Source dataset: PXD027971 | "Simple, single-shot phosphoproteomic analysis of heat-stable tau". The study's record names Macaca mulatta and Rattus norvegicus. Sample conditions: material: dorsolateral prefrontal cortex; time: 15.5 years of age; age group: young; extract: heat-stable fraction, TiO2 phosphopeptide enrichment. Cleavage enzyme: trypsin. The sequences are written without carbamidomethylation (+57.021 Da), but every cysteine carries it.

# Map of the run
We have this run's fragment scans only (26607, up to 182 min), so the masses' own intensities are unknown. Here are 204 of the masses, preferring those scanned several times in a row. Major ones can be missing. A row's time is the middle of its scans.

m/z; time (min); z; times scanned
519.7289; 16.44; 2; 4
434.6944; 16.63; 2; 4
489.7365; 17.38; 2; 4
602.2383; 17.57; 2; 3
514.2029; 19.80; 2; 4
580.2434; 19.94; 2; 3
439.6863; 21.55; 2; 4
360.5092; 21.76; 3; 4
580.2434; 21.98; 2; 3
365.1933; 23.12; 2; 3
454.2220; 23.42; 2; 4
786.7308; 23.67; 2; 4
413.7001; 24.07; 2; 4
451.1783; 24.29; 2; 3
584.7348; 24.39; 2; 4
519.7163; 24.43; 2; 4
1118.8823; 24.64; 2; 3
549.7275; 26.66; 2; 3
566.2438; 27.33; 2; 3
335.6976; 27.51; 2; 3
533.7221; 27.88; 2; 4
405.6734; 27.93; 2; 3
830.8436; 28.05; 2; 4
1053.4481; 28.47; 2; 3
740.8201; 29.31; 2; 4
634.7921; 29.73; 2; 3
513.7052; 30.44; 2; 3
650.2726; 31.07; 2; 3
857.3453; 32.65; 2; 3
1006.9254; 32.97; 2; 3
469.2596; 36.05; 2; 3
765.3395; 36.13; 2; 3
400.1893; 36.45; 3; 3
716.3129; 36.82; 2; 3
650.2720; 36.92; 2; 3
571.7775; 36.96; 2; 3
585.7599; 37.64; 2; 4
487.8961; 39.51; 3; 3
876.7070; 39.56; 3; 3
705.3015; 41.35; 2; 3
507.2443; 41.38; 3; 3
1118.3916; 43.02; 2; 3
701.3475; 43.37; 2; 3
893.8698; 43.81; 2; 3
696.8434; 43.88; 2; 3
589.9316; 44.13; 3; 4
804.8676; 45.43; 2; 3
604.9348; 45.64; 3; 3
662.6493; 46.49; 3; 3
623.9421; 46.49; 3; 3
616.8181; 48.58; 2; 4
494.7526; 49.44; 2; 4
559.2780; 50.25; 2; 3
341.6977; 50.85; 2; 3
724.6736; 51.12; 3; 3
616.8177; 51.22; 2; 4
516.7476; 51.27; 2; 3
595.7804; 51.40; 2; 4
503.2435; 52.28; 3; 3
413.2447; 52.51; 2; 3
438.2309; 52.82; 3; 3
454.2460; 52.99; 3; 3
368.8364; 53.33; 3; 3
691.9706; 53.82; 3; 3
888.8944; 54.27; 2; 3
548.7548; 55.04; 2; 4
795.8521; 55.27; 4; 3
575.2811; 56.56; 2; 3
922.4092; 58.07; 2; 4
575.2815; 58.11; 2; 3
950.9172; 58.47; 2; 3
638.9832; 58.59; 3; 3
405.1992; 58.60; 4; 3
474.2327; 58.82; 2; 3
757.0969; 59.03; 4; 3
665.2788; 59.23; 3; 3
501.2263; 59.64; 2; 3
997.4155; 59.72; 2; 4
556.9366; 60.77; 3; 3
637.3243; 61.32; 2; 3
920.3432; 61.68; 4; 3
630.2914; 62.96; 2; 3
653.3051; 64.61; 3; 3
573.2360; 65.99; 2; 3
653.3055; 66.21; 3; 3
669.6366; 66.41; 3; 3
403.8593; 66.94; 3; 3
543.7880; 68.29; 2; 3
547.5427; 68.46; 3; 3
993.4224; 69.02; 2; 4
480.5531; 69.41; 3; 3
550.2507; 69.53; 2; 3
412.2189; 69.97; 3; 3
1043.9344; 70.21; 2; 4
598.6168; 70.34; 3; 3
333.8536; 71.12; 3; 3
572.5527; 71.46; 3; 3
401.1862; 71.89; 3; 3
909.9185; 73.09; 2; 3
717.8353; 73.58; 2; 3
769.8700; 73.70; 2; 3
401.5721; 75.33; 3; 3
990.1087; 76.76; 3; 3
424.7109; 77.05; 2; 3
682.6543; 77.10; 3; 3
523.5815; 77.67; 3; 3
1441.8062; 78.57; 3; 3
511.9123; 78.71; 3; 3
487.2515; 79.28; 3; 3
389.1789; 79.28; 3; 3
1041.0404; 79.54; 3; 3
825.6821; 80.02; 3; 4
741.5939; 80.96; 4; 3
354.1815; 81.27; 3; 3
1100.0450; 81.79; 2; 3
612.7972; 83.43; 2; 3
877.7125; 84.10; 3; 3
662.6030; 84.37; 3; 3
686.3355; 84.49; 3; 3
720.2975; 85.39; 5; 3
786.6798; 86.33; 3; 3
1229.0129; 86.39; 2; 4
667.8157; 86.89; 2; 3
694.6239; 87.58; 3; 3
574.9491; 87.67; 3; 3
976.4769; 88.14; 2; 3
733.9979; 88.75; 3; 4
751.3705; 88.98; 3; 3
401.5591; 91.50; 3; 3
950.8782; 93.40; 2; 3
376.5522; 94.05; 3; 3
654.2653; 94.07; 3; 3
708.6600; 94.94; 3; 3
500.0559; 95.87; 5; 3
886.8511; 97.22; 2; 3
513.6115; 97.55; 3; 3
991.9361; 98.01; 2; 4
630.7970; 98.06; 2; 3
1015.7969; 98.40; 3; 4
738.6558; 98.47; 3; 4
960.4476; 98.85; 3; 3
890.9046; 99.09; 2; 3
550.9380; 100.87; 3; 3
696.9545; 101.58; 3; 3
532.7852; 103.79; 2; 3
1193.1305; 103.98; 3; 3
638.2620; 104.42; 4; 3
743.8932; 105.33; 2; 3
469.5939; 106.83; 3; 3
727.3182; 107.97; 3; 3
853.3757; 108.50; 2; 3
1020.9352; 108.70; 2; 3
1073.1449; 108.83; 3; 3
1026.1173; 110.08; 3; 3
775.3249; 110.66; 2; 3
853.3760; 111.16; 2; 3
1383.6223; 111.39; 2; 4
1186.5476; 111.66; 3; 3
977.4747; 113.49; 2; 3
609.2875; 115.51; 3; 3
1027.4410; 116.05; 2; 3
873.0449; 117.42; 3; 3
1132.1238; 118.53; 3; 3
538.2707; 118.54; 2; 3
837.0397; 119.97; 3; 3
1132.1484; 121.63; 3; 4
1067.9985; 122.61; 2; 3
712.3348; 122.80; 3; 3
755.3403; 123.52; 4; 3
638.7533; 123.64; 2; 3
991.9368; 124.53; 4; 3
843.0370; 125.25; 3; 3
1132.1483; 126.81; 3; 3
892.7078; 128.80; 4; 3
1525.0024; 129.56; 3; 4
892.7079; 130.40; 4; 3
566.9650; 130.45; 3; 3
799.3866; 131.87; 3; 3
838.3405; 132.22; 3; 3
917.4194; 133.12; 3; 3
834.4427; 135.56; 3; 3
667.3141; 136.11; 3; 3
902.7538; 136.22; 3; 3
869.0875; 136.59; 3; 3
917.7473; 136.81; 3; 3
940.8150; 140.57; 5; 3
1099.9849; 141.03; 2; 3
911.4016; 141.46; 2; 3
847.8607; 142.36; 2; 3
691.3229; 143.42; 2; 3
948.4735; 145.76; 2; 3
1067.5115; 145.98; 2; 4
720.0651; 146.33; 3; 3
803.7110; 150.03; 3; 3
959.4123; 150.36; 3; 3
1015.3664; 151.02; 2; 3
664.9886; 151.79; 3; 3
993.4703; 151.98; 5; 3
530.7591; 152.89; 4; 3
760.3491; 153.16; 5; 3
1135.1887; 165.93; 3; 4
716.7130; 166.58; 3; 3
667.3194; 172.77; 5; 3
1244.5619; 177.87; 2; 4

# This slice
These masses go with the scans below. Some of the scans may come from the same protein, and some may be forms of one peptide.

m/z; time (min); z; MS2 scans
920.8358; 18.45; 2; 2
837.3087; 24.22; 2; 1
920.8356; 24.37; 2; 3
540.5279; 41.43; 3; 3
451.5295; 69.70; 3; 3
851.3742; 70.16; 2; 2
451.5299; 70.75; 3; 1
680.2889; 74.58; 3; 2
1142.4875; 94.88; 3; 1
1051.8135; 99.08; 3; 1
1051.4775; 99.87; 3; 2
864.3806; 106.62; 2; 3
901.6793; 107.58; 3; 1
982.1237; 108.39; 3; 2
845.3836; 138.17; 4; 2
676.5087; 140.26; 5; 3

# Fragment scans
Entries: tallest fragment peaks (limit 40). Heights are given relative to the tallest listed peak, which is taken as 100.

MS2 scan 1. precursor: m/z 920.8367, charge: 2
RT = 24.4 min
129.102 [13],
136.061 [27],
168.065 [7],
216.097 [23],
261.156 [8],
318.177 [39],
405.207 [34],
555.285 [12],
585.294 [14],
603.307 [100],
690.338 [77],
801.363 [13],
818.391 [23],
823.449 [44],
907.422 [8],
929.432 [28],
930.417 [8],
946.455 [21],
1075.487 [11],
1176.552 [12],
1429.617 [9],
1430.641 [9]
Assignments: y(3) +GGK (261.156); y(4) +G (318.177); y(5) +S (405.207); y(7) +PT (603.307); y(8) +S (690.338); y(9) +Q (818.391); y(10) +Q (946.455); y(11) +E (1075.487); y(12) +T (1176.552); b(2) +SQ (216.097); y(1)-H2O (129.102); y(7)-H2O (585.294); y(9)-NH3 (801.363); y(10)-NH3 (929.432)
Assignment: SQS[Phospho]S[Phospho]DTEQQSPTSGGGK, high

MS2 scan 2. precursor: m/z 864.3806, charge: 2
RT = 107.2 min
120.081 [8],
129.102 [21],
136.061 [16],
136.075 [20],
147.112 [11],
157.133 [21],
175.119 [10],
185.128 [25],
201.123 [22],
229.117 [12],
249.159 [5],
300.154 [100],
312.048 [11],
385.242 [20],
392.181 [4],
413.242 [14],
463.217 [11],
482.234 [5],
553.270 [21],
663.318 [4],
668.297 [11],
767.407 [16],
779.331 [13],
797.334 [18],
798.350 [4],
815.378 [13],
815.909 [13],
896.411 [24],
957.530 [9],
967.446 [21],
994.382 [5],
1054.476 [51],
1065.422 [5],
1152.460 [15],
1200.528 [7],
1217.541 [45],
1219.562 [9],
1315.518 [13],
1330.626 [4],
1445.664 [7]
Assignments: y(1) +K (147.112); y(8) (994.382); y(9) +A (1065.422); y(10) +S (1152.460); y(11) +Y (1315.518); b(2) +AL (185.128); b(3) +D (300.154); b(4) +I (413.242); y(1)-H2O (129.102); y(4)-H3PO4 (482.234); y(5)-H3PO4 (553.270); y(6)-H3PO4 (668.297); y(7)-H3PO4 (797.334); y(8)-H3PO4 (896.411); y(9)-H3PO4 (967.446); y(10)-H3PO4 (1054.476); y(11)-H3PO4 (1217.541); y(12)-H3PO4 (1330.626); a(2) (157.133); a(4) (385.242); internal-LD-CO (201.123); internal-LD (229.117); internal-DIY (392.181); imm(Y) (136.075)
Assignment: ALDIYSAVEDAS[Phospho]HEK, very high

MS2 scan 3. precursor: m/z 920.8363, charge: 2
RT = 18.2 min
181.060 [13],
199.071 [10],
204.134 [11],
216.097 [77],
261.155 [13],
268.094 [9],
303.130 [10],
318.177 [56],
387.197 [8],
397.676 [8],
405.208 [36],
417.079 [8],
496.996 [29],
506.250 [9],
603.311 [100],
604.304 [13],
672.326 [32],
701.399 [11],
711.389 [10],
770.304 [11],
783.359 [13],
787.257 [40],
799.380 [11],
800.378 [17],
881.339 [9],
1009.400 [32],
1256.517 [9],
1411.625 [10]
The same precursor as scan 1, but 6 min earlier. A modification may sit on another residue here, which would move the fragments between the two sites. Recurring here: scan 1's b(2), y(3), y(4), y(5) and y(7).
Assignments: y(2) +GK (204.134); y(3) +G (261.155); y(4) +G (318.177); y(5) +S (405.208); y(6) +T (506.250); y(7) +P (603.311); y(8) +S[Phospho] (770.304); y(12) (1256.517); b(2) +SQ (216.097); b(3) +S (303.130); y(5)-H2O (387.197); y(8)-H3PO4 (672.326); y(9)-H3PO4 (800.378); y(9)-NH3 (881.339); y(10)-NH3 (1009.400); b(2)-NH3 (199.071)
Assignment: SQSS[Phospho]DTEQQS[Phospho]PTSGGGK, moderate; or SQS[Phospho]SDTEQQS[Phospho]PTSGGGK, very low; or SQSSDT[Phospho]EQQS[Phospho]PTSGGGK, very low
The doubt is over which residue is modified.

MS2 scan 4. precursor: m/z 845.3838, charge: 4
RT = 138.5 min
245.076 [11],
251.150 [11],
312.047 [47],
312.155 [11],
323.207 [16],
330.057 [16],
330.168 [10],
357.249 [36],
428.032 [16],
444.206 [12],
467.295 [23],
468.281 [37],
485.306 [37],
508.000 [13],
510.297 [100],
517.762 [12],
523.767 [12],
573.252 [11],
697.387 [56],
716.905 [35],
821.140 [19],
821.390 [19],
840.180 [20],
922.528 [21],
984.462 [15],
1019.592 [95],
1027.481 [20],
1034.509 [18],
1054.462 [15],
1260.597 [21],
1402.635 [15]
Assignments: y(3) +PLK (357.249); y(4) +Q (485.306); y(6) +PD (697.387); y(8) +PK (922.528); y(9) +P (1019.592); y(9)++ (510.297); y(13)++ (716.905); b(3) +SLE (330.168); b(4) +N (444.206); b(5) +E (573.252); y(4)-H2O (467.295); y(4)-NH3 (468.281); b(3)-H2O (312.155); internal-ED (245.076); internal-KPP (323.207)
Assignment: SLENET[Phospho]LNKEEDCHS[Phospho]PTSKPPKPDQPLK, low; or SLENETLNKEEDCHS[Phospho]PTS[Phospho]KPPKPDQPLK, very low; or SLENETLNKEEDCHS[Phospho]PT[Phospho]SKPPKPDQPLK, very low
The doubt is over which residue is modified.

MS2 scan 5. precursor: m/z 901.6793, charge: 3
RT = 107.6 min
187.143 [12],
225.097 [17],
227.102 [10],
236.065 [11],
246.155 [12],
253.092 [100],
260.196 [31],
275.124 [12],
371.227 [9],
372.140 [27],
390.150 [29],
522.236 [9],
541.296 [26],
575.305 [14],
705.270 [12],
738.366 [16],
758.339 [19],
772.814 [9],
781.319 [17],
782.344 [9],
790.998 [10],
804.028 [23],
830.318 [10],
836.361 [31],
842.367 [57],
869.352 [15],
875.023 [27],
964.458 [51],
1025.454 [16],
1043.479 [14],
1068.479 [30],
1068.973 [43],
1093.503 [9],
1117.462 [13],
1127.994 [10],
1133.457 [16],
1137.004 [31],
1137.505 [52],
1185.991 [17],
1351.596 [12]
Assignments: y(2) +IK (260.196); y(5) +GEE (575.305); y(6) +Y (738.366); y(8) +PE (964.458); y(9) +E (1093.503); y(11) +EE (1351.596); b(2) +DH (253.092); b(3) +H (390.150); y(3)-H2O (371.227); b(3)-H2O (372.140); a(2) (225.097); internal-PEYGEE (705.270)
Assignment: DHHS[Phospho]THYRAS[Phospho]EEEPEYGEEIK, very low; or DHHST[Phospho]HYRAS[Phospho]EEEPEYGEEIK, very low; or DHHSTHY[Phospho]RAS[Phospho]EEEPEYGEEIK, very low; or DHHS[Phospho]THY[Phospho]RASEEEPEYGEEIK, very low
The doubt is over which residue is modified.

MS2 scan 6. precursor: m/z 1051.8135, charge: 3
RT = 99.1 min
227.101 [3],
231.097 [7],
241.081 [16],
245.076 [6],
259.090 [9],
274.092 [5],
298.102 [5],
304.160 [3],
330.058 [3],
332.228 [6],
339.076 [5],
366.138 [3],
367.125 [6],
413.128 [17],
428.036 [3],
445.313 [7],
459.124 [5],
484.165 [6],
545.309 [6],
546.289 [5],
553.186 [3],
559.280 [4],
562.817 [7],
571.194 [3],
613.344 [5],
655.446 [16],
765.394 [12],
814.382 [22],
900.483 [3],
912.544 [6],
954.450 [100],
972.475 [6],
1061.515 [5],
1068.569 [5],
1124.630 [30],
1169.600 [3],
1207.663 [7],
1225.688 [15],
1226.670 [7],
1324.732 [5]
Assignments: y(3) +GKK (332.228); y(4) +L (445.313); y(6) +PI (655.446); y(8) +EQ (912.544); y(10) +PD (1124.630); y(10)++ (562.817); y(11) +T (1225.688); y(11)++ (613.344); y(12) +V (1324.732); b(2) +EE (259.090); y(11)-H2O (1207.663); y(21)-NH3++ (1068.569); b(2)-H2O (241.081); b(3)-H2O (298.102); b(4)-H2O (413.128); b(5)-H2O (484.165); b(6)-H2O (571.194); a(2) (231.097); internal-ED (245.076)
Assignment: EEGDASEDS[Phospho]PLSSASSQAVTPDEQPILGKK picked at isotope +1, very low; or EEGDASEDSPLSSASS[Phospho]QAVTPDEQPILGKK picked at isotope +1, very low; or EEGDASEDSPLSSAS[Phospho]SQAVTPDEQPILGKK picked at isotope +1, very low; or EEGDASEDSPLSS[Phospho]ASSQAVTPDEQPILGKK picked at isotope +1, very low
The doubt is over which residue is modified.

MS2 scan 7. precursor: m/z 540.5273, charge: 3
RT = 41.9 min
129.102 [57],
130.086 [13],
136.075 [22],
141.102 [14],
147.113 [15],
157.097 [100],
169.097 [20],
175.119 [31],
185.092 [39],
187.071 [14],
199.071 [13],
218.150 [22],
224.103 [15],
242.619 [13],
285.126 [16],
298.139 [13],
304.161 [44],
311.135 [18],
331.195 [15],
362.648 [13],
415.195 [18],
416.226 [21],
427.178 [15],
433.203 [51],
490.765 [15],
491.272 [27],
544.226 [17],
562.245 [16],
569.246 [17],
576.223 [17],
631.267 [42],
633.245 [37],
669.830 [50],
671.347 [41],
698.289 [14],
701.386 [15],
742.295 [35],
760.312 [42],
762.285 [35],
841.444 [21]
Assignments: y(1) +R (175.119); y(2) +E (304.161); y(3) +E (433.203); y(4) +E (562.245); b(5) (576.223); b(6) +G (633.245); b(7) +E (762.285); y(3)-H2O (415.195); y(5)-H3PO4 (631.267); y(6)-H3PO4 (760.312); b(6)-CH4SO (569.246); b(7)-CH4SO (698.289); imm(Y) (136.075)
Assignment: M[Oxidation]AHGYGEES[Phospho]EEER, very high

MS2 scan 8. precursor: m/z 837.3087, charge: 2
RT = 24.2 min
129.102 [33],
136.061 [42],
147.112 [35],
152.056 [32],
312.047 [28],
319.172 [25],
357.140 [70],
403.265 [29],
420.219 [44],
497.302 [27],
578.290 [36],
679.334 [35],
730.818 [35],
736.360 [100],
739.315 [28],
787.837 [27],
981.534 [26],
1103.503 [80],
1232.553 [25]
Assignments: y(3) +SGR (319.172); y(4) +T (420.219); y(6) +SA (578.290); y(7) +T (679.334); y(8) +G (736.360); b(4)-H3PO4 (357.140)
Assignment: TGS[Phospho]ESS[Phospho]QTGTSATSGR, low; or TGSES[Phospho]S[Phospho]QTGTSATSGR, very low; or T[Phospho]GSESS[Phospho]QTGTSATSGR, very low; or TGS[Phospho]ES[Phospho]SQTGTSATSGR, very low
The doubt is over which residue is modified.

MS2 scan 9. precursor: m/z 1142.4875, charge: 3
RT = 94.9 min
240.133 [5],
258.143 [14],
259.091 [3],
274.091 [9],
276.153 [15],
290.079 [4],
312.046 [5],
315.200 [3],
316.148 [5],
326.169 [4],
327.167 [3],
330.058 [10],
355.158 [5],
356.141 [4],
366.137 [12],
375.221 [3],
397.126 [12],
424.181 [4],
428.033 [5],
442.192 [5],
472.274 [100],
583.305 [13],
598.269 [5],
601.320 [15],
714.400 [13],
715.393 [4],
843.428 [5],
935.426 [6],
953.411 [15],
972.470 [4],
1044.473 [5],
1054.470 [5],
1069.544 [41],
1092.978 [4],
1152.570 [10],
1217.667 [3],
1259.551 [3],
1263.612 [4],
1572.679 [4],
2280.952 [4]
Assignments: no assignments
Assignment: none found

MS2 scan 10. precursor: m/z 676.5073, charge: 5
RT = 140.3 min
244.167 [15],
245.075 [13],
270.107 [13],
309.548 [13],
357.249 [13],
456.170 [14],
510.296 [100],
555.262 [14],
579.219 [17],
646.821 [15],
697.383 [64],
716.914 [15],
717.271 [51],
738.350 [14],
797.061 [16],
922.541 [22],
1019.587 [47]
Assignments: y(3) +PLK (357.249); y(6) +PDQ (697.383); y(8) +PK (922.541); y(9) +P (1019.587); y(9)++ (510.296); y(13)++ (716.914); internal-ED (245.075)
Assignment: S[Phospho]LENETLNKEEDCHS[Phospho]PTSKPPKPDQPLK, very low; or SLENET[Phospho]LNKEEDCHS[Phospho]PTSKPPKPDQPLK, very low
The doubt is over which residue is modified.

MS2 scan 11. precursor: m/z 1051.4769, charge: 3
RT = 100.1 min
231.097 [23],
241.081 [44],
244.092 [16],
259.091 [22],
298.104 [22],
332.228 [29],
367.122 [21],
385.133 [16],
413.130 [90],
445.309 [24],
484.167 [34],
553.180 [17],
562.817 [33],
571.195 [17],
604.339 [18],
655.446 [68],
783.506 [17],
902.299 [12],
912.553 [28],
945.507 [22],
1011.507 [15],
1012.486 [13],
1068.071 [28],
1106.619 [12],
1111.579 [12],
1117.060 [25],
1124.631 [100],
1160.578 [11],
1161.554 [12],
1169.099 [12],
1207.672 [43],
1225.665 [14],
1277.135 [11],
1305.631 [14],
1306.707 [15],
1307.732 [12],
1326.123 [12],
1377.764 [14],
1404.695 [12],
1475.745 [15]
Assignments: y(3) +GKK (332.228); y(4) +L (445.309); y(6) +PI (655.446); y(7) +Q (783.506); y(8) +E (912.553); y(10) +PD (1124.631); y(10)++ (562.817); y(11) +T[Phospho] (1305.631); y(12) +V (1404.695); y(13) +A (1475.745); y(21)++ (1117.060); y(22)++ +S (1160.578); y(25)++ +SED (1326.123); b(2) +EE (259.091); y(10)-H2O (1106.619); y(11)-H3PO4 (1207.672); y(11)-H3PO4++ (604.339); y(13)-H3PO4 (1377.764); y(21)-H3PO4++ (1068.071); y(22)-H3PO4++ (1111.579); y(23)-H3PO4++ (1169.099); y(25)-H3PO4++ (1277.135); b(2)-H2O (241.081); b(3)-H2O (298.104); b(4)-H2O (413.130); b(5)-H2O (484.167); b(6)-H2O (571.195); b(9)-H2O (902.299); a(2) (231.097); internal-GDA (244.092)
Assignment: EEGDASEDSPLSSASSQAVT[Phospho]PDEQPILGKK, high

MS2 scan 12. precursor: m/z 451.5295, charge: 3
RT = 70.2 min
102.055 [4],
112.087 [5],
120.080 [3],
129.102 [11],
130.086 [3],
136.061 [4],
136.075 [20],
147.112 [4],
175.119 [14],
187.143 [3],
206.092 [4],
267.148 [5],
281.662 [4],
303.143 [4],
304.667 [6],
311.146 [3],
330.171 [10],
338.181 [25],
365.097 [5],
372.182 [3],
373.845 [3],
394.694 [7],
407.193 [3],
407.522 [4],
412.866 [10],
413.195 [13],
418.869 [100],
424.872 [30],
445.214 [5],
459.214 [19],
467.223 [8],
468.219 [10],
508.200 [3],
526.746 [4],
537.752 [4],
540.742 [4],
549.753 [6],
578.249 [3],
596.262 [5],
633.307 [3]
Assignments: y(1) +R (175.119); y(2) +Y (338.181); y(3) +E (467.223); y(4) +E (596.262); b(4)++ (267.148); b(8)++ (508.200); y(4)-H2O (578.249); y(8)-H3PO4++ (468.219); b(2)-NH3 (303.143); b(6)-H3PO4++ (330.171); b(7)-H3PO4++ (394.694); b(8)-H3PO4++ (459.214); b(9)-H3PO4++ (540.742); precursor-H3PO4+++ (418.869); imm(E) (102.055); imm(R-NH3) (112.087); imm(Y) (136.075)
Assignment: YRGRGS[Phospho]EEYR, very high

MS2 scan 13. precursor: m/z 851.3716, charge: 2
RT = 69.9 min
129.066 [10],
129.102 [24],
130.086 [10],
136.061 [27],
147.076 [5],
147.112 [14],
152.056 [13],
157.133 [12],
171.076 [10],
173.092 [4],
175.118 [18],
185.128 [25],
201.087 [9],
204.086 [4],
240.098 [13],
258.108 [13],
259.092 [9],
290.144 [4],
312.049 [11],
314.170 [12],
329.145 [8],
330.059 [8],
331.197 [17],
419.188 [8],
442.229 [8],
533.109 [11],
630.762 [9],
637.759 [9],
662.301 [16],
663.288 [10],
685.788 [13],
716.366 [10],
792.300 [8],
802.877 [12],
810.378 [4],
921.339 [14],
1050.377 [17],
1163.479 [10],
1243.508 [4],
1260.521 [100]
Assignments: y(1) +R (175.118); y(2) +D (290.144); y(3) +E (419.188); y(6) +EED (792.300); y(7) +E (921.339); y(8) +E (1050.377); y(10) +PL (1260.521); y(10)++ (630.762); b(2) +IA (185.128); b(3) +E (314.170); b(4) +Q (442.229); y(11)-H2O++ (685.788); a(2) (157.133); internal-AE-CO (173.092); internal-AE (201.087); internal-EQ-H2O (240.098); internal-EQ (258.108); internal-EE (259.092); internal-AEQ (329.145)
Assignment: IAEQPLEEEEDEDR, high

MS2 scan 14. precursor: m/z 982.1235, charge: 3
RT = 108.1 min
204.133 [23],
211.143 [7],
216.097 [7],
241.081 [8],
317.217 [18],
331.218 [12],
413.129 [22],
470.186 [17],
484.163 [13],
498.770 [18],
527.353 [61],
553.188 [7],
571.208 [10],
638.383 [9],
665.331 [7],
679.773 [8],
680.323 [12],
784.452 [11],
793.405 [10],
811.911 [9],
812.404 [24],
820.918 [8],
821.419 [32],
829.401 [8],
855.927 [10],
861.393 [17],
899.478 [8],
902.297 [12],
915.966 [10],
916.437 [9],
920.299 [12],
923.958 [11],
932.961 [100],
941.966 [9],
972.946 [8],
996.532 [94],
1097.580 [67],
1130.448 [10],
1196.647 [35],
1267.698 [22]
Assignments: y(2) +GK (204.133); y(3) +L (317.217); y(5) +PI (527.353); y(7) +EQ (784.452); y(8) +D (899.478); y(9) +P (996.532); y(9)++ (498.770); y(10) +T (1097.580); y(11) +V (1196.647); y(16)++ (820.918); b(9) (920.299); b(11) +PL (1130.448); y(6)-NH3 (638.383); y(16)-H2O++ (811.911); y(16)-NH3++ (812.404); y(17)-NH3++ (855.927); b(2)-H2O (241.081); b(4)-H2O (413.129); b(5)-H2O (484.163); b(9)-H2O (902.297); internal-PL (211.143); internal-SQ (216.097); internal-PDEQ (470.186); internal-PDEQPI (680.323)
Assignment: EEGDASEDSPLSSASSQAVTPDEQPILGK, high

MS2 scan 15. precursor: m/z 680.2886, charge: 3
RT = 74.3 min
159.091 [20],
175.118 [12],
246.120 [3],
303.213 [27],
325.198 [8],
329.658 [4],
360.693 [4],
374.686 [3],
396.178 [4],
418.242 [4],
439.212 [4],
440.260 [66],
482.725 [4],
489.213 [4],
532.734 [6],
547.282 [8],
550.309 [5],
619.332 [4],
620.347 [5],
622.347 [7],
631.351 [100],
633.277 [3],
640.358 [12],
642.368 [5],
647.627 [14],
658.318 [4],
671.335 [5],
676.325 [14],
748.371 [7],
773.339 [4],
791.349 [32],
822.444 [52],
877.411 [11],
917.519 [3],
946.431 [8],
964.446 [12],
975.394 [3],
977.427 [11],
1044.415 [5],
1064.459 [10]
Assignments: y(1) +R (175.118); y(2) +K (303.213); y(3) +D (418.242); y(4) +E (547.282); y(5) +E (676.325); y(6) +D (791.349); y(6)++ (396.178); y(7) +W (977.427); y(7)++ (489.213); y(8) +S (1064.459); y(8)++ (532.734); b(3) +APR (325.198); b(5) +PQ (550.309); b(8) +S[Phospho]EE (975.394); y(5)-H2O (658.318); y(5)-H2O++ (329.658); y(6)-H2O (773.339); b(6)-H3PO4 (619.332); b(7)-H3PO4 (748.371); b(7)-H3PO4++ (374.686); b(8)-H3PO4 (877.411); b(8)-H3PO4++ (439.212); b(9)-H3PO4 (964.446); b(9)-H2O (1044.415); b(9)-H3PO4++ (482.725); b(11)-H3PO4++ (633.277); precursor-H3PO4+++ (647.627); imm(W) (159.091)
Assignment: APRPQS[Phospho]EESWDEEDKR, very high

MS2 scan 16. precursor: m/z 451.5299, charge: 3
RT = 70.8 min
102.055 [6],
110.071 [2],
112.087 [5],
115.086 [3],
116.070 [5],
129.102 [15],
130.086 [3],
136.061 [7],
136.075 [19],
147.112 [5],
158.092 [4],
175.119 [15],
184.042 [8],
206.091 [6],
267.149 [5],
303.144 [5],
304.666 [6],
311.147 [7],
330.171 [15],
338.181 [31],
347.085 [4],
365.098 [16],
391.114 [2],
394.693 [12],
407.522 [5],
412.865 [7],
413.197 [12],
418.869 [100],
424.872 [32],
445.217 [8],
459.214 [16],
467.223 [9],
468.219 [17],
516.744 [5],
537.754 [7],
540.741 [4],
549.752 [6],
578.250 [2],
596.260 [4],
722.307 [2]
Same precursor as scan 12. Recurring here: scan 12's b(4)++, y(1), y(2), y(3) and y(4).
Assignments: y(1) +R (175.119); y(2) +Y (338.181); y(3) +E (467.223); y(4) +E (596.260); b(4)++ (267.149); y(1)-NH3 (158.092); y(4)-H2O (578.250); y(6)-H3PO4 (722.307); y(8)-H3PO4++ (468.219); b(2)-NH3 (303.144); b(6)-H3PO4++ (330.171); b(7)-H3PO4++ (394.693); b(8)-H3PO4++ (459.214); b(9)-H3PO4++ (540.741); precursor-H3PO4+++ (418.869); imm(E) (102.055); imm(R-NH3) (112.087); imm(Y) (136.075)
Assignment: YRGRGS[Phospho]EEYR, very high

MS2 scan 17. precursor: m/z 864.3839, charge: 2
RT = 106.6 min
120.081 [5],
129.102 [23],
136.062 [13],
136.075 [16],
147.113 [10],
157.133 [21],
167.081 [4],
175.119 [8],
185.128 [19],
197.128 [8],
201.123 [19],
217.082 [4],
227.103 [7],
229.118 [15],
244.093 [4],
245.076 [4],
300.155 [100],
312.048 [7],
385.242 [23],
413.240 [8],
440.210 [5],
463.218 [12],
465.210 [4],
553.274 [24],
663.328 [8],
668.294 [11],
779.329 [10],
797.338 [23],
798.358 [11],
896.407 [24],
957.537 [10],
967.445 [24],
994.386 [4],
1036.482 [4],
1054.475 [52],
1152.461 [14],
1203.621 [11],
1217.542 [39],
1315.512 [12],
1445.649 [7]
Same precursor as scan 2. The peaks in common include scan 2's b(2), b(3), b(4), y(1), y(8), y(10) and y(11).
Assignments: y(1) +K (147.113); y(8) (994.386); y(10) +SA (1152.461); y(11) +Y (1315.512); b(2) +AL (185.128); b(3) +D (300.155); b(4) +I (413.240); b(6) +YS (663.328); y(1)-H2O (129.102); y(5)-H3PO4 (553.274); y(6)-H3PO4 (668.294); y(7)-H3PO4 (797.338); y(8)-H3PO4 (896.407); y(9)-H3PO4 (967.445); y(10)-H3PO4 (1054.475); y(11)-H3PO4 (1217.542); y(13)-H3PO4 (1445.649); a(2) (157.133); a(4) (385.242); internal-LD-CO (201.123); internal-ED-CO (217.082); internal-LD (229.118); internal-ED (245.076); imm(Y) (136.075)
Assignment: ALDIYSAVEDAS[Phospho]HEK, very high

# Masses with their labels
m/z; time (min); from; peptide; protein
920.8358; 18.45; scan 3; SQSS[Phospho]DTEQQS[Phospho]PTSGGGK (site uncertain); EIF4B
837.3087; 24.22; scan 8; TGS[Phospho]ESS[Phospho]QTGTSATSGR (only a guess); EIF4B, if the peptide is right
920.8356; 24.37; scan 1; SQS[Phospho]S[Phospho]DTEQQSPTSGGGK; EIF4B
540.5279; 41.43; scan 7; M[Oxidation]AHGYGEES[Phospho]EEER; CHGB
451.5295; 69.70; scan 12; YRGRGS[Phospho]EEYR; CHGB
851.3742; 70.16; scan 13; IAEQPLEEEEDEDR; ERMN
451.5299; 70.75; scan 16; YRGRGS[Phospho]EEYR; CHGB
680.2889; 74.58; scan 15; APRPQS[Phospho]EESWDEEDKR; CHGB
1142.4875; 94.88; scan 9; unknown; -
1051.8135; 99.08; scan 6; EEGDASEDS[Phospho]PLSSASSQAVTPDEQPILGKK picked at isotope +1 (only a guess); ERMN, if the peptide is right
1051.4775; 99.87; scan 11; EEGDASEDSPLSSASSQAVT[Phospho]PDEQPILGKK; ERMN
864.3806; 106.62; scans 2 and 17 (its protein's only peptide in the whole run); ALDIYSAVEDAS[Phospho]HEK; CARTPT (rests on one peptide)
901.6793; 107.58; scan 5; DHHS[Phospho]THYRAS[Phospho]EEEPEYGEEIK (only a guess); CHGB, if the peptide is right
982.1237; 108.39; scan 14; EEGDASEDSPLSSASSQAVTPDEQPILGK; ERMN
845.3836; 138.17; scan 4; SLENET[Phospho]LNKEEDCHS[Phospho]PTSKPPKPDQPLK (site uncertain); EIF4B
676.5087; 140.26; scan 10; S[Phospho]LENETLNKEEDCHS[Phospho]PTSKPPKPDQPLK (only a guess); EIF4B, if the peptide is right

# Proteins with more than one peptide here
- Scans 1, 3 and 4: 2 peptides of Eukaryotic translation initiation factor 4B (EIF4B, I0FPS4). These scans cover residues 446-473 and 496-512 of its 612 residues. Scans 8 and 10 may belong here too.
- Scans 7, 12, 15 and 16: 3 peptides of Secretogranin-1 (CHGB, A0A5F8A667). These scans cover residues 415-440 and 450-462 of its 730 residues. Scan 5 may belong here too.
- Scans 11, 13 and 14: 3 peptides of Ermin (ERMN, A0A1D5Q5I2). These scans cover residues 169-182 and 254-283 of its 320 residues. Scan 6 may belong here too.